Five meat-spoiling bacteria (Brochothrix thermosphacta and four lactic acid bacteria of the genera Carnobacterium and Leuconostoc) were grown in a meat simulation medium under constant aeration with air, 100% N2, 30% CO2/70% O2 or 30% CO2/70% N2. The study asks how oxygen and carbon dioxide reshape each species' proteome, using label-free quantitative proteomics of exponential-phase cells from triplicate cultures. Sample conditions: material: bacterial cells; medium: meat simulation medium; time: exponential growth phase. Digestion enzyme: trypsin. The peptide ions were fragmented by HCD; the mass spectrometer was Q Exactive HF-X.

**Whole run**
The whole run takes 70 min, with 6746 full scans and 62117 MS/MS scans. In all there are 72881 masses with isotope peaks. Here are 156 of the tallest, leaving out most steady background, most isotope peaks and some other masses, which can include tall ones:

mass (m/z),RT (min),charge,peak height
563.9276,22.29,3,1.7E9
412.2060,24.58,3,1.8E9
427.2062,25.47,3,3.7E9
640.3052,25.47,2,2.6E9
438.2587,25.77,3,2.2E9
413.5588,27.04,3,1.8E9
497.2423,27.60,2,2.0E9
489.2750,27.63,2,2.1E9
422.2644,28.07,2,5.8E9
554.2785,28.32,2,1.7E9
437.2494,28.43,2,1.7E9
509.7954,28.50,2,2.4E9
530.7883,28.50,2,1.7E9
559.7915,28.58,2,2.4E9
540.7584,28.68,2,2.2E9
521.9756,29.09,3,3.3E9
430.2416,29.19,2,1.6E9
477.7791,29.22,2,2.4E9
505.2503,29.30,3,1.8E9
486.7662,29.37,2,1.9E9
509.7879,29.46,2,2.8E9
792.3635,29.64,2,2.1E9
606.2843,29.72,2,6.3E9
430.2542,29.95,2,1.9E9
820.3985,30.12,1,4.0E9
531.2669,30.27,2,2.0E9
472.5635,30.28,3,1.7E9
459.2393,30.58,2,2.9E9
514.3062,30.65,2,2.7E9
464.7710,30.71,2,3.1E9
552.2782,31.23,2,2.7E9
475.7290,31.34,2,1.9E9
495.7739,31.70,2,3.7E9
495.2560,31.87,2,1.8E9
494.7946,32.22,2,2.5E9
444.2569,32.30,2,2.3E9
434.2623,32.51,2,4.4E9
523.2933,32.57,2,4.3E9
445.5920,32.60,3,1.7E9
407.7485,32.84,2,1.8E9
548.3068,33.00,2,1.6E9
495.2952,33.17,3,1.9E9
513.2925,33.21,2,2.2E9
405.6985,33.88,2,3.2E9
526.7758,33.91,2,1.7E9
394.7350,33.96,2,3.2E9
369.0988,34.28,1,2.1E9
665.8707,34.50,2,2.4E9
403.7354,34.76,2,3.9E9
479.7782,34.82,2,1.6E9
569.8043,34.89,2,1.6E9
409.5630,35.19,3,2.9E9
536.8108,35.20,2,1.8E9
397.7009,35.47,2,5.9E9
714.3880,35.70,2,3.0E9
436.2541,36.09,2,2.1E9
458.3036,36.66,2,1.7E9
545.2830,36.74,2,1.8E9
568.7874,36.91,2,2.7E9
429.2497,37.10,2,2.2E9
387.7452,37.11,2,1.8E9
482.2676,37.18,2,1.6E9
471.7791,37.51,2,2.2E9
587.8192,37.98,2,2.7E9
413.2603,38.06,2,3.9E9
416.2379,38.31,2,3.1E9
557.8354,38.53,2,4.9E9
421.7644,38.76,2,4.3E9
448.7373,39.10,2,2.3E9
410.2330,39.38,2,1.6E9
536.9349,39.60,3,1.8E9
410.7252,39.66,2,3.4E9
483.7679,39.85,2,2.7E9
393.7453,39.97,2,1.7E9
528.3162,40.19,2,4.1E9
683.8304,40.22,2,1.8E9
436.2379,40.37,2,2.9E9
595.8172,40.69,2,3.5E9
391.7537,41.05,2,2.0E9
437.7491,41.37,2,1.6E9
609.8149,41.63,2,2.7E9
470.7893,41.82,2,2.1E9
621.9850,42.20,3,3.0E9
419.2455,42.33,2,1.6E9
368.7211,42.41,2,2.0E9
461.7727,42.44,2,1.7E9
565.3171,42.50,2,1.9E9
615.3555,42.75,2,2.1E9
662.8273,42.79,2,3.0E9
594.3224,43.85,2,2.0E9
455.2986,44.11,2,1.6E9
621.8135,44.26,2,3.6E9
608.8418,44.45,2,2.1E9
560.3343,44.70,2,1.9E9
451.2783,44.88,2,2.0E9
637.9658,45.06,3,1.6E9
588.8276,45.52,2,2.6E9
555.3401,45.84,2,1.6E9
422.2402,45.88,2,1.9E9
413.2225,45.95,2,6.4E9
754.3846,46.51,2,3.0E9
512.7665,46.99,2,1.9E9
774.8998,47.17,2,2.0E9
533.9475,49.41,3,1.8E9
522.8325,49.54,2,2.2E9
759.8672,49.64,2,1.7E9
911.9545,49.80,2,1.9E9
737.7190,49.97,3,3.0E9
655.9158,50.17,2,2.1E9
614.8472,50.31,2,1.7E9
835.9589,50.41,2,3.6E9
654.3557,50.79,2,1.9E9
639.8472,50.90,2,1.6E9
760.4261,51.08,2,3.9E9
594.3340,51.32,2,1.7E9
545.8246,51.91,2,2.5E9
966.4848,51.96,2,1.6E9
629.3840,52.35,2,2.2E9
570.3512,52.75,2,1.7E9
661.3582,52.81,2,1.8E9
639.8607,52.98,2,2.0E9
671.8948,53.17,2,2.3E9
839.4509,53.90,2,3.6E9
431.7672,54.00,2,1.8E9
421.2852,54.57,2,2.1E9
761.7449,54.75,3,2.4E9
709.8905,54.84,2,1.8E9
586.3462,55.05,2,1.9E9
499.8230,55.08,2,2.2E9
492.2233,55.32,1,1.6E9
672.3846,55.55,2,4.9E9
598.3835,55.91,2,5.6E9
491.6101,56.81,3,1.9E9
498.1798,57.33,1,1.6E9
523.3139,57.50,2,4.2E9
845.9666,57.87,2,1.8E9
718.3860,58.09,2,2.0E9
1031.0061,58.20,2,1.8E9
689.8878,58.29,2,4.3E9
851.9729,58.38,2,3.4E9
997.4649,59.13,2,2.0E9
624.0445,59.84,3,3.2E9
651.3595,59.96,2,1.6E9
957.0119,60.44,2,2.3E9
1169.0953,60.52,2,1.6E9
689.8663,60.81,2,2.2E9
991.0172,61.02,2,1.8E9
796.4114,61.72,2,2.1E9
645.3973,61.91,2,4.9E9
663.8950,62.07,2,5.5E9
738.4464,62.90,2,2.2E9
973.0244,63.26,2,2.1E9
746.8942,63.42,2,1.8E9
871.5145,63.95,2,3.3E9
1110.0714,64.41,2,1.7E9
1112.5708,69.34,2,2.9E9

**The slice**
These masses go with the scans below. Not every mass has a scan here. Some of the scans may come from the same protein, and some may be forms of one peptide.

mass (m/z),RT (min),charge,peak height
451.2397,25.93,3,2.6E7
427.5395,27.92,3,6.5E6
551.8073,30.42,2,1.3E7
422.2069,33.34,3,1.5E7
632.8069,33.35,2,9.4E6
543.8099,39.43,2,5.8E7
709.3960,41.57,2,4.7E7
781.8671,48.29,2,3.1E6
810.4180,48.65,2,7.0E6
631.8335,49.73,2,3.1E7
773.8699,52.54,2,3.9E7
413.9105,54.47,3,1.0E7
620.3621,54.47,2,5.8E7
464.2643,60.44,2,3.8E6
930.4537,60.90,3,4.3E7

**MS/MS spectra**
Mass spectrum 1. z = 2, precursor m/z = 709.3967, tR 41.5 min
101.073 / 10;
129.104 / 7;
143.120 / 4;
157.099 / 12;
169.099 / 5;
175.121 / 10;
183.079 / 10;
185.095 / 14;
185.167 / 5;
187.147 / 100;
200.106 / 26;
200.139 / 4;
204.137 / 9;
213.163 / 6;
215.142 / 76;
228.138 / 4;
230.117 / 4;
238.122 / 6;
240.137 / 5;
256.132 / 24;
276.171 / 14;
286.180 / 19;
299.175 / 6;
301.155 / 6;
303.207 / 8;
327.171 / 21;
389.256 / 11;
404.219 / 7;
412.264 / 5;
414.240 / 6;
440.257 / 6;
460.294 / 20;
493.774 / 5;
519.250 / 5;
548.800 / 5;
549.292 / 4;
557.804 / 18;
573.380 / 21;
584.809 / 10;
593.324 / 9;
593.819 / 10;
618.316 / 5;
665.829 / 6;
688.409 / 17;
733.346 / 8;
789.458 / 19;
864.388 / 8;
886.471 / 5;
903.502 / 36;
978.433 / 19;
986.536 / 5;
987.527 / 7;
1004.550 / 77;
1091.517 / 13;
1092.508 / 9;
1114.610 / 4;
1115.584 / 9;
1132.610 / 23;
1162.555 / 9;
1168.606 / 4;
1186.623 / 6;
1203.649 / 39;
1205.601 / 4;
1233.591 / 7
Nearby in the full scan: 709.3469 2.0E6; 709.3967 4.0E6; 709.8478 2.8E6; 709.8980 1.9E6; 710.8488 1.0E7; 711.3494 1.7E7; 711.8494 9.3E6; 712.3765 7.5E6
Candidates: {"TLAQTNTDIALTR": "99%"}
Explained peaks:
101.073 / 10 [Imm-Q];
129.104 / 7 [none];
143.120 / 4 [none];
157.099 / 12 [none];
169.099 / 5 [none];
175.121 / 10 [y_1];
183.079 / 10 [none];
185.095 / 14 [none];
185.167 / 5 [none];
187.147 / 100 [a_2];
200.106 / 26 [int(AQ)];
200.139 / 4 [none];
204.137 / 9 [none];
213.163 / 6 [none];
215.142 / 76 [b_2];
228.138 / 4 [none];
230.117 / 4 [int(QT)];
238.122 / 6 [none];
240.137 / 5 [none];
256.132 / 24 [none];
276.171 / 14 [y_2];
286.180 / 19 [b_3];
299.175 / 6 [none];
301.155 / 6 [int(AQT)];
303.207 / 8 [none];
327.171 / 21 [none];
389.256 / 11 [y_3];
404.219 / 7 [none];
412.264 / 5 [none];
414.240 / 6 [b_4];
440.257 / 6 [none];
460.294 / 20 [y_4];
493.774 / 5 [y_9-H2O^2];
519.250 / 5 [none];
548.800 / 5 [none];
549.292 / 4 [none];
557.804 / 18 [y_10-H2O^2];
573.380 / 21 [y_5];
584.809 / 10 [none];
593.324 / 9 [y_11-H2O^2];
593.819 / 10 [y_11-NH3^2];
618.316 / 5 [none];
665.829 / 6 [none];
688.409 / 17 [y_6];
733.346 / 8 [none];
789.458 / 19 [y_7];
864.388 / 8 [none];
886.471 / 5 [y_8-NH3];
903.502 / 36 [y_8];
978.433 / 19 [none];
986.536 / 5 [y_9-H2O];
987.527 / 7 [y_9-NH3];
1004.550 / 77 [y_9];
1091.517 / 13 [none];
1092.508 / 9 [none];
1114.610 / 4 [y_10-H2O];
1115.584 / 9 [y_10-NH3];
1132.610 / 23 [y_10];
1162.555 / 9 [none];
1168.606 / 4 [none];
1186.623 / 6 [y_11-NH3];
1203.649 / 39 [y_11];
1205.601 / 4 [none];
1233.591 / 7 [none]
Another precursor seems to contribute: SPAALNMDVDAEGK (2+), giving 185.10 b_2; 204.14 y_2; 256.13 b_3; 327.17 b_4; 404.22 y_4; 440.26 b_5; 519.25 y_5; 618.32 y_6; 733.35 y_7; 864.39 y_8; 978.43 y_9; 1091.52 y_10; 1162.56 y_11; 1233.59 y_12

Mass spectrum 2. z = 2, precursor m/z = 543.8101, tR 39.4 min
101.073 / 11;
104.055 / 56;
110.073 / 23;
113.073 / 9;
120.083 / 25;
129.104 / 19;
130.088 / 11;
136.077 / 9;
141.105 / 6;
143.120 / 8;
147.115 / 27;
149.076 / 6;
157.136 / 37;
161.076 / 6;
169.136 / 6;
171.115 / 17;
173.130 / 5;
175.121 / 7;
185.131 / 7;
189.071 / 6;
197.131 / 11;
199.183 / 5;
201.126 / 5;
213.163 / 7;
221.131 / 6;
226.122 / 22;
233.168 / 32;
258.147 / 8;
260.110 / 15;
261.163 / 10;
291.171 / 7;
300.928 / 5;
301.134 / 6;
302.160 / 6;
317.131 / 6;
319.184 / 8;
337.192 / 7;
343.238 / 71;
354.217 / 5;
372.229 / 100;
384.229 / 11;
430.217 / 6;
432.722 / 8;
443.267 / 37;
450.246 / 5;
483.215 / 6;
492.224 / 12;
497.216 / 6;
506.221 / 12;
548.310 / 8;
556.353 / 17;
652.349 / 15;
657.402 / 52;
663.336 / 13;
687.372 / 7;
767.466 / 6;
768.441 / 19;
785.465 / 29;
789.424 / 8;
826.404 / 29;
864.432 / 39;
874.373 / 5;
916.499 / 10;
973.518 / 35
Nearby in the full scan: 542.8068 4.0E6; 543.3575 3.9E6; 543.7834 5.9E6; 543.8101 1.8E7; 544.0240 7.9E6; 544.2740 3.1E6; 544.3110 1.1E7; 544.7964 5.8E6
Candidates: {"LGMQTLAPQK": "99%"}
Explained peaks:
101.073 / 11 [Imm-Q];
104.055 / 56 [Imm-M];
110.073 / 23 [none];
113.073 / 9 [none];
120.083 / 25 [none];
129.104 / 19 [y_1-H2O];
130.088 / 11 [y_1-NH3];
136.077 / 9 [none];
141.105 / 6 [none];
143.120 / 8 [a_2];
147.115 / 27 [y_1];
149.076 / 6 [none];
157.136 / 37 [int(LA-CO)];
161.076 / 6 [int(GM-CO)];
169.136 / 6 [none];
171.115 / 17 [b_2];
173.130 / 5 [none];
175.121 / 7 [none];
185.131 / 7 [int(LA)];
189.071 / 6 [int(GM)];
197.131 / 11 [none];
199.183 / 5 [none];
201.126 / 5 [none];
213.163 / 7 [none];
221.131 / 6 [none];
226.122 / 22 [int(PQ)];
233.168 / 32 [none];
258.147 / 8 [y_2-NH3];
260.110 / 15 [int(MQ)];
261.163 / 10 [none];
291.171 / 7 [none];
300.928 / 5 [none];
301.134 / 6 [none];
302.160 / 6 [b_3];
317.131 / 6 [int(GMQ)];
319.184 / 8 [none];
337.192 / 7 [none];
343.238 / 71 [none];
354.217 / 5 [y_3-H2O];
372.229 / 100 [y_3];
384.229 / 11 [y_7-H2O^2];
430.217 / 6 [b_4];
432.722 / 8 [none];
443.267 / 37 [y_4];
450.246 / 5 [y_8-NH3^2];
483.215 / 6 [none];
492.224 / 12 [none];
497.216 / 6 [none];
506.221 / 12 [none];
548.310 / 8 [none];
556.353 / 17 [y_5];
652.349 / 15 [none];
657.402 / 52 [y_6];
663.336 / 13 [none];
687.372 / 7 [none];
767.466 / 6 [none];
768.441 / 19 [y_7-NH3];
785.465 / 29 [y_7];
789.424 / 8 [none];
826.404 / 29 [none];
864.432 / 39 [none];
874.373 / 5 [none];
916.499 / 10 [y_8];
973.518 / 35 [y_9]

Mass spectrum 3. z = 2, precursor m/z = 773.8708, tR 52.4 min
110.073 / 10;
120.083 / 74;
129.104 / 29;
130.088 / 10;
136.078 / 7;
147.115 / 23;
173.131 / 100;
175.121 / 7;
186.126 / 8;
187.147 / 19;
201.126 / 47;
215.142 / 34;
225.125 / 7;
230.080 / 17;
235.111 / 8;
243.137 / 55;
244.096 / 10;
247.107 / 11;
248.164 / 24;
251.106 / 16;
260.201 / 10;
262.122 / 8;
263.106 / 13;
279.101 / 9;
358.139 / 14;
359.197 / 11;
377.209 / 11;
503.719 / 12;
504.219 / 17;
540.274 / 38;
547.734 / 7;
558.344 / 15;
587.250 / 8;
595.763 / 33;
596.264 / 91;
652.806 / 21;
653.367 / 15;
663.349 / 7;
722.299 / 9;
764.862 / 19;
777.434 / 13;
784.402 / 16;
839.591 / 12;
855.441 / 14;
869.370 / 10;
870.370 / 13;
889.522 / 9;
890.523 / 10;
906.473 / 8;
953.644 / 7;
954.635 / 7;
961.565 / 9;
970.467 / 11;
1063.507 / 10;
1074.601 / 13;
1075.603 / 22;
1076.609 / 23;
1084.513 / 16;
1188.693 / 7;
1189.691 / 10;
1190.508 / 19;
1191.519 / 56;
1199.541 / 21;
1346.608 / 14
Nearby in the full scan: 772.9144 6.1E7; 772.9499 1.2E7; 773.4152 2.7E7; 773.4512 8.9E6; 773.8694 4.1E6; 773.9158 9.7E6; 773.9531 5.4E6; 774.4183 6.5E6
Candidates: {"SLFDNDAMIYETK": "99%"}
Explained peaks:
110.073 / 10 [none];
120.083 / 74 [Imm-F];
129.104 / 29 [y_1-H2O];
130.088 / 10 [y_1-NH3];
136.078 / 7 [Imm-Y];
147.115 / 23 [y_1];
173.131 / 100 [a_2];
175.121 / 7 [none];
186.126 / 8 [none];
187.147 / 19 [none];
201.126 / 47 [b_2];
215.142 / 34 [none];
225.125 / 7 [none];
230.080 / 17 [none];
235.111 / 8 [none];
243.137 / 55 [none];
244.096 / 10 [none];
247.107 / 11 [none];
248.164 / 24 [y_2];
251.106 / 16 [none];
260.201 / 10 [none];
262.122 / 8 [none];
263.106 / 13 [none];
279.101 / 9 [none];
358.139 / 14 [none];
359.197 / 11 [y_3-H2O];
377.209 / 11 [y_3];
503.719 / 12 [none];
504.219 / 17 [none];
540.274 / 38 [y_4];
547.734 / 7 [none];
558.344 / 15 [none];
587.250 / 8 [none];
595.763 / 33 [none];
596.264 / 91 [none];
652.806 / 21 [none];
653.367 / 15 [none];
663.349 / 7 [none];
722.299 / 9 [none];
764.862 / 19 [parent-H2O^2];
777.434 / 13 [none];
784.402 / 16 [y_6];
839.591 / 12 [none];
855.441 / 14 [y_7];
869.370 / 10 [none];
870.370 / 13 [none];
889.522 / 9 [none];
890.523 / 10 [none];
906.473 / 8 [none];
953.644 / 7 [none];
954.635 / 7 [none];
961.565 / 9 [none];
970.467 / 11 [y_8];
1063.507 / 10 [none];
1074.601 / 13 [none];
1075.603 / 22 [none];
1076.609 / 23 [none];
1084.513 / 16 [y_9];
1188.693 / 7 [none];
1189.691 / 10 [none];
1190.508 / 19 [none];
1191.519 / 56 [none];
1199.541 / 21 [y_10];
1346.608 / 14 [y_11]

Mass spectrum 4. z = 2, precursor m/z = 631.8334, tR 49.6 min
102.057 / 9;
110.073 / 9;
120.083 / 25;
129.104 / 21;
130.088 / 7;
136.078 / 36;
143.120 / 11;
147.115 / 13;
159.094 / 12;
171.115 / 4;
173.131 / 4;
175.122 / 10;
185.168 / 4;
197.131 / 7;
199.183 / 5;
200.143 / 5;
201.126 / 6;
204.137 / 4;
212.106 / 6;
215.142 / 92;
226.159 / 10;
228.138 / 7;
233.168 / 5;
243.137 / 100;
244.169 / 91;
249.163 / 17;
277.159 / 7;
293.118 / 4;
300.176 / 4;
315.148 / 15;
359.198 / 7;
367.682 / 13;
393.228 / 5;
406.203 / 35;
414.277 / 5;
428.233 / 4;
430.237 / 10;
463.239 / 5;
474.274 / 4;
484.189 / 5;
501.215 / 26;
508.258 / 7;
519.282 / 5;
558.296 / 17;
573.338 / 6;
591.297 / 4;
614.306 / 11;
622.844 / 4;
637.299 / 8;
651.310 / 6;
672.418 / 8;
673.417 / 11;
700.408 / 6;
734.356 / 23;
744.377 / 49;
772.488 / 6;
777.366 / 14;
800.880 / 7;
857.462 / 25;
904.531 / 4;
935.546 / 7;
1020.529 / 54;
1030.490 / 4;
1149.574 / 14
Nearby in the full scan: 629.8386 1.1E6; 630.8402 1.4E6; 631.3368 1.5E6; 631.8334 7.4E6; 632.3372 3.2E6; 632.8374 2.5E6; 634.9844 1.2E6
Candidates: {"IEYLWQADPK": "99%"}
Explained peaks:
102.057 / 9 [Imm-E];
110.073 / 9 [none];
120.083 / 25 [none];
129.104 / 21 [y_1-H2O];
130.088 / 7 [y_1-NH3];
136.078 / 36 [Imm-Y];
143.120 / 11 [none];
147.115 / 13 [y_1];
159.094 / 12 [Imm-W];
171.115 / 4 [none];
173.131 / 4 [none];
175.122 / 10 [none];
185.168 / 4 [none];
197.131 / 7 [none];
199.183 / 5 [none];
200.143 / 5 [none];
201.126 / 6 [none];
204.137 / 4 [none];
212.106 / 6 [none];
215.142 / 92 [a_2];
226.159 / 10 [y_2-H2O];
228.138 / 7 [none];
233.168 / 5 [none];
243.137 / 100 [b_2];
244.169 / 91 [y_2];
249.163 / 17 [int(YL-CO)];
277.159 / 7 [int(YL)];
293.118 / 4 [int(EY)];
300.176 / 4 [int(LW)];
315.148 / 15 [int(WQ)];
359.198 / 7 [y_3];
367.682 / 13 [none];
393.228 / 5 [none];
406.203 / 35 [b_3];
414.277 / 5 [none];
428.233 / 4 [int(LWQ)];
430.237 / 10 [y_4];
463.239 / 5 [int(YLW)];
474.274 / 4 [none];
484.189 / 5 [none];
501.215 / 26 [int(WQAD)];
508.258 / 7 [none];
519.282 / 5 [none];
558.296 / 17 [y_5];
573.338 / 6 [none];
591.297 / 4 [int(YLWQ)];
614.306 / 11 [none];
622.844 / 4 [none];
637.299 / 8 [none];
651.310 / 6 [none];
672.418 / 8 [none];
673.417 / 11 [none];
700.408 / 6 [none];
734.356 / 23 [none];
744.377 / 49 [y_6];
772.488 / 6 [none];
777.366 / 14 [none];
800.880 / 7 [none];
857.462 / 25 [y_7];
904.531 / 4 [none];
935.546 / 7 [none];
1020.529 / 54 [y_8];
1030.490 / 4 [none];
1149.574 / 14 [y_9]
Another precursor seems to contribute: EILNGKYDDLPEDAFR (3+), giving 175.12 y_1; 393.23 y_3; 508.26 y_4; 637.30 y_5; 734.36 y_6

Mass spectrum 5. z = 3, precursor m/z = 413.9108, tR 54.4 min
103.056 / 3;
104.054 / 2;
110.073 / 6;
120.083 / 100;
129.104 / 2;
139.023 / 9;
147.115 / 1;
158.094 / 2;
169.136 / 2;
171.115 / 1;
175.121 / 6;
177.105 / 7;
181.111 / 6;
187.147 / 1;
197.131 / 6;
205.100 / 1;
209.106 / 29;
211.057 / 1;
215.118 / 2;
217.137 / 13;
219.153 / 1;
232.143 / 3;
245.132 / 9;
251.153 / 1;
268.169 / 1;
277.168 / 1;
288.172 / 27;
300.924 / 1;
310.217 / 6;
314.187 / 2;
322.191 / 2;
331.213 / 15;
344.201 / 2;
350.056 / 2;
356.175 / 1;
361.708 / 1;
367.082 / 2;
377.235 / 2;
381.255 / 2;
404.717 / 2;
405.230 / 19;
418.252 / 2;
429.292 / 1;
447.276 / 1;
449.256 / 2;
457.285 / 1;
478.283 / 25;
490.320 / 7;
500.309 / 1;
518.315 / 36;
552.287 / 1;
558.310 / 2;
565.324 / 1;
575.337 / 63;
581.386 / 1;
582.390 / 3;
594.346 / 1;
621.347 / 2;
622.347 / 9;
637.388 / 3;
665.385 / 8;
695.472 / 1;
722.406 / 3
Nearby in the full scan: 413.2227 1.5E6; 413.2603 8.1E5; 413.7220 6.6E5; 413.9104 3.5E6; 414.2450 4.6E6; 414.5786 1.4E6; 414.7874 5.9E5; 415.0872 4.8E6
Candidates: {"HAPVLFPFVGR": "99%"}
Explained peaks:
103.056 / 3 [none];
104.054 / 2 [none];
110.073 / 6 [Imm-H];
120.083 / 100 [Imm-F];
129.104 / 2 [none];
139.023 / 9 [none];
147.115 / 1 [none];
158.094 / 2 [y_1-NH3];
169.136 / 2 [int(PV-CO)];
171.115 / 1 [none];
175.121 / 6 [y_1];
177.105 / 7 [none];
181.111 / 6 [a_2];
187.147 / 1 [none];
197.131 / 6 [int(PV)];
205.100 / 1 [none];
209.106 / 29 [b_2];
211.057 / 1 [none];
215.118 / 2 [y_2-NH3];
217.137 / 13 [int(FP-CO)];
219.153 / 1 [none];
232.143 / 3 [y_2];
245.132 / 9 [int(FP)];
251.153 / 1 [none];
268.169 / 1 [int(APV)];
277.168 / 1 [none];
288.172 / 27 [y_5^2];
300.924 / 1 [none];
310.217 / 6 [int(PVL)];
314.187 / 2 [y_3-NH3];
322.191 / 2 [none];
331.213 / 15 [y_3];
344.201 / 2 [int(PFV)];
350.056 / 2 [none];
356.175 / 1 [none];
361.708 / 1 [y_6^2];
367.082 / 2 [none];
377.235 / 2 [a_4];
381.255 / 2 [int(APVL)];
404.717 / 2 [none];
405.230 / 19 [b_4];
418.252 / 2 [y_7^2];
429.292 / 1 [none];
447.276 / 1 [none];
449.256 / 2 [none];
457.285 / 1 [int(PVLF)];
478.283 / 25 [y_4];
490.320 / 7 [a_5];
500.309 / 1 [b_5-H2O];
518.315 / 36 [b_5];
552.287 / 1 [none];
558.310 / 2 [y_5-NH3];
565.324 / 1 [none];
575.337 / 63 [y_5];
581.386 / 1 [none];
582.390 / 3 [none];
594.346 / 1 [none];
621.347 / 2 [none];
622.347 / 9 [none];
637.388 / 3 [a_6];
665.385 / 8 [b_6];
695.472 / 1 [none];
722.406 / 3 [y_6]

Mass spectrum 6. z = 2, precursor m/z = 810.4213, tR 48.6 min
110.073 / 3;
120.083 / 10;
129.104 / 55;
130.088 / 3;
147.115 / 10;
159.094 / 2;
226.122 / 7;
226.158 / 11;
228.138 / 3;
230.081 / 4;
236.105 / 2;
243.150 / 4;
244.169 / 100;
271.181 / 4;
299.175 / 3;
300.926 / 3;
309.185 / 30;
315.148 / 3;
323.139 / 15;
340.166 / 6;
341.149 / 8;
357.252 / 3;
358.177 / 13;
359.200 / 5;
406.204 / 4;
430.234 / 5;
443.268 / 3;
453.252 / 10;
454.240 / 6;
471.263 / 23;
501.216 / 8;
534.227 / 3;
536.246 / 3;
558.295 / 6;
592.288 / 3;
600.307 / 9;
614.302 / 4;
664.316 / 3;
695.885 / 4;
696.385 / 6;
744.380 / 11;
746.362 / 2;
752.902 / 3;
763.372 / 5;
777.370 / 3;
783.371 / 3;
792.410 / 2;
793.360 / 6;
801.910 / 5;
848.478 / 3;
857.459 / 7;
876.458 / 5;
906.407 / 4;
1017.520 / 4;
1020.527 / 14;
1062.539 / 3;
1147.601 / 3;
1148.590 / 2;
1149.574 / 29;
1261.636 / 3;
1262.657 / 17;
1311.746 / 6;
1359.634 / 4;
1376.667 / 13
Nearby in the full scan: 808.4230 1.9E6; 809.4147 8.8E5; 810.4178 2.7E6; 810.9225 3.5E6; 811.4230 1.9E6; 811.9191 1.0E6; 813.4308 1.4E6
Relative to scan 4, the neutral mass is about 357.18 Da heavier. The peaks in common include that scan's y_2, y_3, y_4, y_5, y_6, y_7, y_8 and y_9. Shifted by that mass: scan 4's b_2 to 600.31 (b_5 here), b_3 to 763.37 (b_6 here).
Candidates: {"DNKIEYLWQADPK": "99%"}
Explained peaks:
110.073 / 3 [none];
120.083 / 10 [none];
129.104 / 55 [y_1-H2O];
130.088 / 3 [y_1-NH3];
147.115 / 10 [y_1];
159.094 / 2 [Imm-W];
226.122 / 7 [none];
226.158 / 11 [y_2-H2O];
228.138 / 3 [none];
230.081 / 4 [b_2];
236.105 / 2 [none];
243.150 / 4 [int(NK)];
244.169 / 100 [y_2];
271.181 / 4 [none];
299.175 / 3 [none];
300.926 / 3 [none];
309.185 / 30 [none];
315.148 / 3 [int(WQ)];
323.139 / 15 [none];
340.166 / 6 [b_3-H2O];
341.149 / 8 [b_3-NH3];
357.252 / 3 [none];
358.177 / 13 [b_3];
359.200 / 5 [y_3];
406.204 / 4 [int(IEY)];
430.234 / 5 [y_4];
443.268 / 3 [a_4];
453.252 / 10 [b_4-H2O];
454.240 / 6 [b_4-NH3];
471.263 / 23 [b_4];
501.216 / 8 [int(WQAD)];
534.227 / 3 [none];
536.246 / 3 [none];
558.295 / 6 [y_5];
592.288 / 3 [int(EYLW)];
600.307 / 9 [b_5];
614.302 / 4 [none];
664.316 / 3 [none];
695.885 / 4 [y_11^2];
696.385 / 6 [y_11^2 M+1];
744.380 / 11 [y_6];
746.362 / 2 [none];
752.902 / 3 [y_12^2];
763.372 / 5 [b_6];
777.370 / 3 [none];
783.371 / 3 [none];
792.410 / 2 [none];
793.360 / 6 [none];
801.910 / 5 [parent-NH3^2];
848.478 / 3 [none];
857.459 / 7 [y_7];
876.458 / 5 [b_7];
906.407 / 4 [none];
1017.520 / 4 [none];
1020.527 / 14 [y_8];
1062.539 / 3 [b_8];
1147.601 / 3 [none];
1148.590 / 2 [none];
1149.574 / 29 [y_9];
1261.636 / 3 [b_10];
1262.657 / 17 [y_10];
1311.746 / 6 [none];
1359.634 / 4 [b_11-NH3];
1376.667 / 13 [b_11]

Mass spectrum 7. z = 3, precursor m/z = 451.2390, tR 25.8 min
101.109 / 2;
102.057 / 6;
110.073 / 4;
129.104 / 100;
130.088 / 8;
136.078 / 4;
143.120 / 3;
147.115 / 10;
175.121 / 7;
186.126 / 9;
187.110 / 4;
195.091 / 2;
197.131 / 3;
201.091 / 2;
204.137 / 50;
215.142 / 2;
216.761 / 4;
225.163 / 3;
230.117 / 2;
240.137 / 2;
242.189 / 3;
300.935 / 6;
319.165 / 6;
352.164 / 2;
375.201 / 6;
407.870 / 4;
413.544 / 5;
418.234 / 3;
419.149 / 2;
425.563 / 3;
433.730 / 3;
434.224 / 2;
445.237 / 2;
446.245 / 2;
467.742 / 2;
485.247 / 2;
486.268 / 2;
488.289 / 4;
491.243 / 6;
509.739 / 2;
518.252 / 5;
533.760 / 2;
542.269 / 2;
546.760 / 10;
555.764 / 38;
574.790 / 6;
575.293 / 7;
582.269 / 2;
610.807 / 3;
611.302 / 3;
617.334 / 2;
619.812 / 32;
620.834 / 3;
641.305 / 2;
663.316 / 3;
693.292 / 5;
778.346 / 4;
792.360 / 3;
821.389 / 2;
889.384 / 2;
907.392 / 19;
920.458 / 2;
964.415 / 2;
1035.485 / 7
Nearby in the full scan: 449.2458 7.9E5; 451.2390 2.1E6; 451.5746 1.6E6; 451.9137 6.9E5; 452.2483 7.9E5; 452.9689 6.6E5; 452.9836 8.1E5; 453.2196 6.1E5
Candidates: {"LKEDRYEVDGK": "99%"}
Explained peaks:
101.109 / 2 [Imm-K];
102.057 / 6 [Imm-E];
110.073 / 4 [none];
129.104 / 100 [y_1-H2O];
130.088 / 8 [y_1-NH3];
136.078 / 4 [Imm-Y];
143.120 / 3 [none];
147.115 / 10 [y_1];
175.121 / 7 [none];
186.126 / 9 [y_2-H2O];
187.110 / 4 [y_2-NH3];
195.091 / 2 [none];
197.131 / 3 [none];
201.091 / 2 [none];
204.137 / 50 [y_2];
215.142 / 2 [none];
216.761 / 4 [none];
225.163 / 3 [b_2-NH3];
230.117 / 2 [none];
240.137 / 2 [none];
242.189 / 3 [b_2];
300.935 / 6 [none];
319.165 / 6 [y_3];
352.164 / 2 [none];
375.201 / 6 [none];
407.870 / 4 [none];
413.544 / 5 [y_10^3];
418.234 / 3 [y_4];
419.149 / 2 [none];
425.563 / 3 [none];
433.730 / 3 [y_7^2];
434.224 / 2 [none];
445.237 / 2 [parent-H2O^3];
446.245 / 2 [none];
467.742 / 2 [b_7^2];
485.247 / 2 [none];
486.268 / 2 [none];
488.289 / 4 [none];
491.243 / 6 [y_8^2];
509.739 / 2 [none];
518.252 / 5 [none];
533.760 / 2 [none];
542.269 / 2 [none];
546.760 / 10 [y_9-H2O^2];
555.764 / 38 [y_9^2];
574.790 / 6 [b_9^2];
575.293 / 7 [b_9^2 M+1];
582.269 / 2 [none];
610.807 / 3 [y_10-H2O^2];
611.302 / 3 [y_10-NH3^2];
617.334 / 2 [none];
619.812 / 32 [y_10^2];
620.834 / 3 [none];
641.305 / 2 [none];
663.316 / 3 [none];
693.292 / 5 [none];
778.346 / 4 [none];
792.360 / 3 [none];
821.389 / 2 [none];
889.384 / 2 [none];
907.392 / 19 [none];
920.458 / 2 [none];
964.415 / 2 [none];
1035.485 / 7 [none]

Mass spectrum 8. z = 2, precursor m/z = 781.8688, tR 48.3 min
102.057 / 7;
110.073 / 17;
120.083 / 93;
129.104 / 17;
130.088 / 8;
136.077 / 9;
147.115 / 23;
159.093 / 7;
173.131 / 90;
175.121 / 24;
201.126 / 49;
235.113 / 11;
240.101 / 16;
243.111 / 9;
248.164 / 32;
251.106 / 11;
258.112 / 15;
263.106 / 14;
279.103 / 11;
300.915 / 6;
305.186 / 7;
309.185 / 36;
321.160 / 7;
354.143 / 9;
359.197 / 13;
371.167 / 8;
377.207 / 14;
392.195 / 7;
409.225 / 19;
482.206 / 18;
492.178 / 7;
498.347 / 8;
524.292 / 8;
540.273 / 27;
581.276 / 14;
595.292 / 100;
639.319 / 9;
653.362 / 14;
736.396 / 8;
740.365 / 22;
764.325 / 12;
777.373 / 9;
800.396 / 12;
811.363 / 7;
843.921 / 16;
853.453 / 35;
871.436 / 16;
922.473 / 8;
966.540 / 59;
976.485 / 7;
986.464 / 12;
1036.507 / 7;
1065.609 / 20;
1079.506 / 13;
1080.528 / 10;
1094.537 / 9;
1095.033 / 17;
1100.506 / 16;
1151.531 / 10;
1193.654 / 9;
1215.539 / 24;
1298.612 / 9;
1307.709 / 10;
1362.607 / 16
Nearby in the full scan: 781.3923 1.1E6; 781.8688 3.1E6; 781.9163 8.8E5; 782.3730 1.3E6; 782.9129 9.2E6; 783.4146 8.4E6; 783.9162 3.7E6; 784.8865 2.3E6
Against scan 3, this peptide measures about 16.00 Da heavier. The peaks in common include that scan's b_2, y_1, y_2, y_3 and y_4. Shifted by that mass: scan 3's y_6 to 800.40, y_7 to 871.44, y_8 to 986.46, y_9 to 1100.51, y_10 to 1215.54.
Candidates: {"SLFDNDAM[Oxidation]IYETK": "99%"}
Explained peaks:
102.057 / 7 [Imm-E];
110.073 / 17 [none];
120.083 / 93 [Imm-F];
129.104 / 17 [y_1-H2O];
130.088 / 8 [y_1-NH3];
136.077 / 9 [Imm-Y];
147.115 / 23 [y_1];
159.093 / 7 [none];
173.131 / 90 [a_2];
175.121 / 24 [none];
201.126 / 49 [b_2];
235.113 / 11 [none];
240.101 / 16 [none];
243.111 / 9 [none];
248.164 / 32 [y_2];
251.106 / 11 [none];
258.112 / 15 [none];
263.106 / 14 [none];
279.103 / 11 [none];
300.915 / 6 [none];
305.186 / 7 [none];
309.185 / 36 [none];
321.160 / 7 [none];
354.143 / 9 [none];
359.197 / 13 [y_3-H2O];
371.167 / 8 [none];
377.207 / 14 [y_3];
392.195 / 7 [none];
409.225 / 19 [none];
482.206 / 18 [none];
492.178 / 7 [int(FDND)];
498.347 / 8 [none];
524.292 / 8 [none];
540.273 / 27 [y_4];
581.276 / 14 [none];
595.292 / 100 [none];
639.319 / 9 [none];
653.362 / 14 [y_5];
736.396 / 8 [y_6-CH4SO];
740.365 / 22 [none];
764.325 / 12 [none];
777.373 / 9 [none];
800.396 / 12 [y_6];
811.363 / 7 [none];
843.921 / 16 [none];
853.453 / 35 [none];
871.436 / 16 [y_7];
922.473 / 8 [none];
966.540 / 59 [none];
976.485 / 7 [none];
986.464 / 12 [y_8];
1036.507 / 7 [y_9-CH4SO];
1065.609 / 20 [none];
1079.506 / 13 [none];
1080.528 / 10 [none];
1094.537 / 9 [none];
1095.033 / 17 [none];
1100.506 / 16 [y_9];
1151.531 / 10 [y_10-CH4SO];
1193.654 / 9 [none];
1215.539 / 24 [y_10];
1298.612 / 9 [y_11-CH4SO];
1307.709 / 10 [none];
1362.607 / 16 [y_11]

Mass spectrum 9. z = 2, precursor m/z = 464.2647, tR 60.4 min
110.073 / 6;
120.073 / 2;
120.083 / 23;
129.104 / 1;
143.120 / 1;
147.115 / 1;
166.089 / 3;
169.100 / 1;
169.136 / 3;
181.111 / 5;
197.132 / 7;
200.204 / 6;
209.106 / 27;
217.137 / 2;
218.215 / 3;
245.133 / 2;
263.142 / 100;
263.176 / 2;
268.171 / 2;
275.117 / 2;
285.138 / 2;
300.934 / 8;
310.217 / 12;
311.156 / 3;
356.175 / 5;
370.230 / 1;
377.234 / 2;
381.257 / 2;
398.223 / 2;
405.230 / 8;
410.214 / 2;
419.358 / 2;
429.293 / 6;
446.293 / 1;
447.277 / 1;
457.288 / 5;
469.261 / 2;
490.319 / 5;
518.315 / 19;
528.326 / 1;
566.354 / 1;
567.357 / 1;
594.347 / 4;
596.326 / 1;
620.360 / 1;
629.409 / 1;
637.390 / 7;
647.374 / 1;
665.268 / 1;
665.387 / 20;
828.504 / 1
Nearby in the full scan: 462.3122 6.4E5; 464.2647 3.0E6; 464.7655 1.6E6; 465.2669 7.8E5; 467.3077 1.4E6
Relative to scan 5, this peptide measures about 312.20 Da lighter. Recurring here: that scan's b_2, b_4, b_5 and b_6. Shifted by that mass: scan 5's y_4 to 166.09 (y_1 here), y_5 to 263.14 (y_2 here), y_6 to 410.21 (y_3 here).
Candidates: {"HAPVLFPF": "98%"}
Explained peaks:
110.073 / 6 [Imm-H];
120.073 / 2 [none];
120.083 / 23 [Imm-F];
129.104 / 1 [none];
143.120 / 1 [none];
147.115 / 1 [none];
166.089 / 3 [y_1];
169.100 / 1 [int(AP)];
169.136 / 3 [int(PV-CO)];
181.111 / 5 [a_2];
197.132 / 7 [int(PV)];
200.204 / 6 [none];
209.106 / 27 [b_2];
217.137 / 2 [none];
218.215 / 3 [none];
245.133 / 2 [y_2-H2O];
263.142 / 100 [y_2];
263.176 / 2 [none];
268.171 / 2 [int(APV)];
275.117 / 2 [none];
285.138 / 2 [none];
300.934 / 8 [none];
310.217 / 12 [int(PVL)];
311.156 / 3 [none];
356.175 / 5 [none];
370.230 / 1 [none];
377.234 / 2 [a_4];
381.257 / 2 [int(APVL)];
398.223 / 2 [none];
405.230 / 8 [b_4];
410.214 / 2 [y_3];
419.358 / 2 [none];
429.293 / 6 [none];
446.293 / 1 [none];
447.277 / 1 [none];
457.288 / 5 [int(PVLF)];
469.261 / 2 [none];
490.319 / 5 [a_5];
518.315 / 19 [b_5];
528.326 / 1 [none];
566.354 / 1 [none];
567.357 / 1 [none];
594.347 / 4 [none];
596.326 / 1 [none];
620.360 / 1 [none];
629.409 / 1 [none];
637.390 / 7 [a_6];
647.374 / 1 [b_6-H2O];
665.268 / 1 [none];
665.387 / 20 [b_6];
828.504 / 1 [none]

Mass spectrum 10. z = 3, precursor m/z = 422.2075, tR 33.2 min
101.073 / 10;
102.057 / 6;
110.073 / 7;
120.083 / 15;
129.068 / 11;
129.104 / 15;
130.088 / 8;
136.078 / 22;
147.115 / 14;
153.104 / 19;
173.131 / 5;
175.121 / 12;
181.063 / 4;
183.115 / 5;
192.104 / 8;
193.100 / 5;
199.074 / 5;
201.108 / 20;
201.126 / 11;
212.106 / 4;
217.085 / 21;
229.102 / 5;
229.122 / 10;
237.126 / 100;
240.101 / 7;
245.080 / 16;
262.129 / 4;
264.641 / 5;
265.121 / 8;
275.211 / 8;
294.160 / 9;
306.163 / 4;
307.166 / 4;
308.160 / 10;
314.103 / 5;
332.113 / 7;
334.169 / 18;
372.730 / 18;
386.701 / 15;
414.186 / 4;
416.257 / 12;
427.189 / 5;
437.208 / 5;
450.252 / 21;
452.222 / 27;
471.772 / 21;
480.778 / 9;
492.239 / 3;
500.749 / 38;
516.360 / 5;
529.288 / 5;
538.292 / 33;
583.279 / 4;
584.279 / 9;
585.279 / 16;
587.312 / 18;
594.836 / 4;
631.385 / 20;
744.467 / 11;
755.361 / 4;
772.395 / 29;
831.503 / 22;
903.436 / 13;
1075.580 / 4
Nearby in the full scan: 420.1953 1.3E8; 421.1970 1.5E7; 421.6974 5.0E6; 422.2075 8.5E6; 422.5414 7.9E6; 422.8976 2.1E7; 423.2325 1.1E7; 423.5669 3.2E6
Candidates: {"TYPMGQHGFAR": "99%"}
Explained peaks:
101.073 / 10 [Imm-Q];
102.057 / 6 [none];
110.073 / 7 [Imm-H];
120.083 / 15 [Imm-F];
129.068 / 11 [none];
129.104 / 15 [none];
130.088 / 8 [none];
136.078 / 22 [Imm-Y];
147.115 / 14 [none];
153.104 / 19 [none];
173.131 / 5 [none];
175.121 / 12 [y_1];
181.063 / 4 [none];
183.115 / 5 [none];
192.104 / 8 [none];
193.100 / 5 [none];
199.074 / 5 [none];
201.108 / 20 [int(PM-CO)];
201.126 / 11 [none];
212.106 / 4 [none];
217.085 / 21 [none];
229.102 / 5 [int(PM)];
229.122 / 10 [none];
237.126 / 100 [a_2];
240.101 / 7 [none];
245.080 / 16 [none];
262.129 / 4 [none];
264.641 / 5 [none];
265.121 / 8 [b_2];
275.211 / 8 [none];
294.160 / 9 [y_5^2];
306.163 / 4 [none];
307.166 / 4 [none];
308.160 / 10 [none];
314.103 / 5 [none];
332.113 / 7 [none];
334.169 / 18 [y_9^3];
372.730 / 18 [none];
386.701 / 15 [y_7^2];
414.186 / 4 [int(PMGQ)];
416.257 / 12 [none];
427.189 / 5 [none];
437.208 / 5 [none];
450.252 / 21 [y_4];
452.222 / 27 [y_8^2];
471.772 / 21 [none];
480.778 / 9 [none];
492.239 / 3 [y_9-NH3^2];
500.749 / 38 [y_9^2];
516.360 / 5 [none];
529.288 / 5 [none];
538.292 / 33 [none];
583.279 / 4 [none];
584.279 / 9 [none];
585.279 / 16 [none];
587.312 / 18 [y_5];
594.836 / 4 [none];
631.385 / 20 [none];
744.467 / 11 [none];
755.361 / 4 [y_7-NH3];
772.395 / 29 [y_7];
831.503 / 22 [none];
903.436 / 13 [y_8];
1075.580 / 4 [none]

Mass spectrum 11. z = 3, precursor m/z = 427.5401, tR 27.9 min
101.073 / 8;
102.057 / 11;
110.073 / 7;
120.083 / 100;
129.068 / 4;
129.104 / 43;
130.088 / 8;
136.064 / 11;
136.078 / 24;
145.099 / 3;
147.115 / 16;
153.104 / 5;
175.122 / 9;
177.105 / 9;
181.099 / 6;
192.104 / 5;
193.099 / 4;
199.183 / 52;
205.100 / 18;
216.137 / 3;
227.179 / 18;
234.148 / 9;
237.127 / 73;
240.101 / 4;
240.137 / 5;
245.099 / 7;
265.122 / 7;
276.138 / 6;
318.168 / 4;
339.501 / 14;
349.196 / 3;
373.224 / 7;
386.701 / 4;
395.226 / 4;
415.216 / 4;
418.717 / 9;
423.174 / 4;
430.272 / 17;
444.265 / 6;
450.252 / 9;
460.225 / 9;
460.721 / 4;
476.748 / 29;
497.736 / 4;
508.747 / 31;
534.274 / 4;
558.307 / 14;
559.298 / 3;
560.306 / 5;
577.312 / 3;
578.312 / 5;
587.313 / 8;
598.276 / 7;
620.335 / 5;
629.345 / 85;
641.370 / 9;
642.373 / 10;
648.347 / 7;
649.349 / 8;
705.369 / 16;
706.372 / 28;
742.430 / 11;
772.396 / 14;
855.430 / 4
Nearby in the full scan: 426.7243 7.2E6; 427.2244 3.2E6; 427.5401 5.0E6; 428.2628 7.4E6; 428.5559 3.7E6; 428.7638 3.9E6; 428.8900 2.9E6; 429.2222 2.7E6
Against scan 10, the neutral mass is about 16.00 Da heavier. Recurring here: that scan's b_2, y_1, y_4, y_5, y_7 and y_7^2. Moved by the same mass, divided by the ion's charge: scan 10's y_8^2 to 460.23, y_9^2 to 508.75, y_9^3 to 339.50.
Candidates: {"TYPM[Oxidation]GQHGFAR": "99%"}
Explained peaks:
101.073 / 8 [Imm-Q];
102.057 / 11 [none];
110.073 / 7 [Imm-H];
120.083 / 100 [Imm-F];
129.068 / 4 [none];
129.104 / 43 [none];
130.088 / 8 [none];
136.064 / 11 [none];
136.078 / 24 [Imm-Y];
145.099 / 3 [none];
147.115 / 16 [none];
153.104 / 5 [none];
175.122 / 9 [y_1];
177.105 / 9 [none];
181.099 / 6 [none];
192.104 / 5 [none];
193.099 / 4 [none];
199.183 / 52 [none];
205.100 / 18 [none];
216.137 / 3 [none];
227.179 / 18 [none];
234.148 / 9 [none];
237.127 / 73 [a_2];
240.101 / 4 [none];
240.137 / 5 [none];
245.099 / 7 [none];
265.122 / 7 [b_2];
276.138 / 6 [none];
318.168 / 4 [none];
339.501 / 14 [y_9^3];
349.196 / 3 [none];
373.224 / 7 [none];
386.701 / 4 [y_7^2];
395.226 / 4 [none];
415.216 / 4 [none];
418.717 / 9 [none];
423.174 / 4 [none];
430.272 / 17 [none];
444.265 / 6 [none];
450.252 / 9 [y_4];
460.225 / 9 [y_8^2];
460.721 / 4 [none];
476.748 / 29 [y_9-CH4SO^2];
497.736 / 4 [none];
508.747 / 31 [y_9^2];
534.274 / 4 [none];
558.307 / 14 [none];
559.298 / 3 [none];
560.306 / 5 [none];
577.312 / 3 [none];
578.312 / 5 [none];
587.313 / 8 [y_5];
598.276 / 7 [none];
620.335 / 5 [none];
629.345 / 85 [none];
641.370 / 9 [none];
642.373 / 10 [none];
648.347 / 7 [none];
649.349 / 8 [none];
705.369 / 16 [none];
706.372 / 28 [none];
742.430 / 11 [none];
772.396 / 14 [y_7];
855.430 / 4 [y_8-CH4SO]
Another precursor seems to contribute: FGAM[Oxidation]PVSK (2+), giving 147.12 y_1; 205.10 b_2; 234.15 y_2; 276.14 b_3; 423.17 b_4; 430.27 y_4; 577.31 y_5; 648.35 y_6; 705.37 y_7

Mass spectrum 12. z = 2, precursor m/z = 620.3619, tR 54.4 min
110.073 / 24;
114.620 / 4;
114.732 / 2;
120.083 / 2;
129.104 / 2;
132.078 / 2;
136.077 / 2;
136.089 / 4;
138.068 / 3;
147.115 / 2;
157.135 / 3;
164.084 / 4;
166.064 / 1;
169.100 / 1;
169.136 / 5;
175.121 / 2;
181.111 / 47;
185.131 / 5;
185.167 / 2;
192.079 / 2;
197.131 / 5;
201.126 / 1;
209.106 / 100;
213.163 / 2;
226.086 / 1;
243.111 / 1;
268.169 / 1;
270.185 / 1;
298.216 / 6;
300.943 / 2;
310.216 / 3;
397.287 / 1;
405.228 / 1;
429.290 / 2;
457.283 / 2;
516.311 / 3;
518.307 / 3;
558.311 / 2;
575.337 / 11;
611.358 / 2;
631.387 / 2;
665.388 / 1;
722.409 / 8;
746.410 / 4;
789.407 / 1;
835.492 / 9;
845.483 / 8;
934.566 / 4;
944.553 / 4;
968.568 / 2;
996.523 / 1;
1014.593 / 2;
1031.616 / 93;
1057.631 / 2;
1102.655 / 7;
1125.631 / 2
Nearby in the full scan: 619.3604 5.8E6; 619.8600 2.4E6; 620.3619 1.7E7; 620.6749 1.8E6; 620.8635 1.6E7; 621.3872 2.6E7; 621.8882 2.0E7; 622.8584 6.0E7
Same neutral mass as scan 5, at another charge and at about the same time. Recurring here: scan 5's b_2, b_4, b_6, y_1, y_5 and y_6.
Candidates: {"HAPVLFPFVGR": "99%"}
Explained peaks:
110.073 / 24 [Imm-H];
114.620 / 4 [none];
114.732 / 2 [none];
120.083 / 2 [Imm-F];
129.104 / 2 [none];
132.078 / 2 [none];
136.077 / 2 [none];
136.089 / 4 [none];
138.068 / 3 [none];
147.115 / 2 [none];
157.135 / 3 [none];
164.084 / 4 [none];
166.064 / 1 [none];
169.100 / 1 [int(AP)];
169.136 / 5 [int(PV-CO)];
175.121 / 2 [y_1];
181.111 / 47 [a_2];
185.131 / 5 [none];
185.167 / 2 [int(VL-CO)];
192.079 / 2 [none];
197.131 / 5 [int(PV)];
201.126 / 1 [none];
209.106 / 100 [b_2];
213.163 / 2 [int(VL)];
226.086 / 1 [none];
243.111 / 1 [none];
268.169 / 1 [int(APV)];
270.185 / 1 [none];
298.216 / 6 [none];
300.943 / 2 [none];
310.216 / 3 [int(PVL)];
397.287 / 1 [none];
405.228 / 1 [b_4];
429.290 / 2 [none];
457.283 / 2 [int(PVLF)];
516.311 / 3 [y_9^2];
518.307 / 3 [none];
558.311 / 2 [y_5-NH3];
575.337 / 11 [y_5];
611.358 / 2 [parent-H2O^2];
631.387 / 2 [none];
665.388 / 1 [b_6];
722.409 / 8 [y_6];
746.410 / 4 [none];
789.407 / 1 [none];
835.492 / 9 [y_7];
845.483 / 8 [none];
934.566 / 4 [y_8];
944.553 / 4 [none];
968.568 / 2 [none];
996.523 / 1 [none];
1014.593 / 2 [y_9-NH3];
1031.616 / 93 [y_9];
1057.631 / 2 [none];
1102.655 / 7 [y_10];
1125.631 / 2 [none]

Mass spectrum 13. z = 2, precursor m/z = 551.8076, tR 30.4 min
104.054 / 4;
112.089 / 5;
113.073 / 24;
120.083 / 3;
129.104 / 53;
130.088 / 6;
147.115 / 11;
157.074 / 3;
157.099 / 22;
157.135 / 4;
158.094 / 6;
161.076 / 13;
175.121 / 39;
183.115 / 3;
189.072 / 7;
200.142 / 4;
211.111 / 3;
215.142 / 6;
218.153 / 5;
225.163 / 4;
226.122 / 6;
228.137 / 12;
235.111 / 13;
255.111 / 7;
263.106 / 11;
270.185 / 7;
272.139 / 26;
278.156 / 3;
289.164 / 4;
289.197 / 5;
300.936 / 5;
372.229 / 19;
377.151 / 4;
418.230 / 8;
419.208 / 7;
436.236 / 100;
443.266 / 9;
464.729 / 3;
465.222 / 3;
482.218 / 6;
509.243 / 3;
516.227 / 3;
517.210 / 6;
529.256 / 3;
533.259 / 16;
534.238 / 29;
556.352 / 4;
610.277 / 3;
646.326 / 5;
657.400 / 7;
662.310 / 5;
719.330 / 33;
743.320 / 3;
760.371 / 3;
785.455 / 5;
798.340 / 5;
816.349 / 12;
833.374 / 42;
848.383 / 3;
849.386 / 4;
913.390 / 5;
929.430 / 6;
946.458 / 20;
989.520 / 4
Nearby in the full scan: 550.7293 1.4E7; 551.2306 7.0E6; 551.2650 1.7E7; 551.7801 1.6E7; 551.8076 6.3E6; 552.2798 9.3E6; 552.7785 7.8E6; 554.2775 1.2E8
Compared with scan 2, the neutral mass is about 15.99 Da heavier. The peaks in common include scan 2's y_1, y_3, y_4, y_5, y_6 and y_7. Moved by the same mass: that scan's y_9 to 989.52.
Candidates: {"LGM[Oxidation]QTLAPQK": "90%"}
Explained peaks:
104.054 / 4 [Imm-M];
112.089 / 5 [none];
113.073 / 24 [none];
120.083 / 3 [none];
129.104 / 53 [y_1-H2O];
130.088 / 6 [y_1-NH3];
147.115 / 11 [y_1];
157.074 / 3 [none];
157.099 / 22 [none];
157.135 / 4 [none];
158.094 / 6 [none];
161.076 / 13 [none];
175.121 / 39 [none];
183.115 / 3 [none];
189.072 / 7 [none];
200.142 / 4 [none];
211.111 / 3 [none];
215.142 / 6 [none];
218.153 / 5 [none];
225.163 / 4 [none];
226.122 / 6 [none];
228.137 / 12 [none];
235.111 / 13 [none];
255.111 / 7 [none];
263.106 / 11 [none];
270.185 / 7 [none];
272.139 / 26 [none];
278.156 / 3 [none];
289.164 / 4 [none];
289.197 / 5 [none];
300.936 / 5 [none];
372.229 / 19 [y_3];
377.151 / 4 [none];
418.230 / 8 [none];
419.208 / 7 [none];
436.236 / 100 [none];
443.266 / 9 [y_4];
464.729 / 3 [none];
465.222 / 3 [none];
482.218 / 6 [none];
509.243 / 3 [none];
516.227 / 3 [none];
517.210 / 6 [none];
529.256 / 3 [none];
533.259 / 16 [none];
534.238 / 29 [none];
556.352 / 4 [y_5];
610.277 / 3 [none];
646.326 / 5 [none];
657.400 / 7 [y_6];
662.310 / 5 [none];
719.330 / 33 [none];
743.320 / 3 [none];
760.371 / 3 [none];
785.455 / 5 [y_7];
798.340 / 5 [none];
816.349 / 12 [none];
833.374 / 42 [none];
848.383 / 3 [none];
849.386 / 4 [none];
913.390 / 5 [none];
929.430 / 6 [none];
946.458 / 20 [none];
989.520 / 4 [y_9]

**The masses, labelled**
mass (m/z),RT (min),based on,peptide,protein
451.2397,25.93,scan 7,LKEDRYEVDGK,Aldose epimerase (A0A5F0MSX7)
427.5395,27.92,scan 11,TYPM[Oxidation]GQHGFAR,Aldose epimerase (A0A5F0MSX7)
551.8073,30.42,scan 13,LGM[Oxidation]QTLAPQK,Aldose epimerase (A0A5F0MSX7)
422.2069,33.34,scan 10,TYPMGQHGFAR,Aldose epimerase (A0A5F0MSX7)
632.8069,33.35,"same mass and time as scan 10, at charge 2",TYPMGQHGFAR,Aldose epimerase (A0A5F0MSX7)
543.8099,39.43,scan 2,LGMQTLAPQK,Aldose epimerase (A0A5F0MSX7)
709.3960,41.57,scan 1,TLAQTNTDIALTR,Aldose epimerase (A0A5F0MSX7)
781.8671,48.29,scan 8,SLFDNDAM[Oxidation]IYETK,Aldose epimerase (A0A5F0MSX7)
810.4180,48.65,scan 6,DNKIEYLWQADPK,Aldose epimerase (A0A5F0MSX7)
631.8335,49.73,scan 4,IEYLWQADPK,Aldose epimerase (A0A5F0MSX7)
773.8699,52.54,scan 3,SLFDNDAMIYETK,Aldose epimerase (A0A5F0MSX7)
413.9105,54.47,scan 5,HAPVLFPFVGR,Aldose epimerase (A0A5F0MSX7)
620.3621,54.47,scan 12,HAPVLFPFVGR,Aldose epimerase (A0A5F0MSX7)
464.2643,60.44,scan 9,HAPVLFPF,Aldose epimerase (A0A5F0MSX7)
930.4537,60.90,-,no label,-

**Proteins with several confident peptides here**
- Scans 1, 2, 3, 4, 5, 6, 7, 8, 9, 10, 11, 12 and 13: 9 peptides of Aldose epimerase (CKN69_10195, A0A5F0MSX7). These scans cover residues 28-40, 45-77, 186-211 and 272-281 of its 292 residues.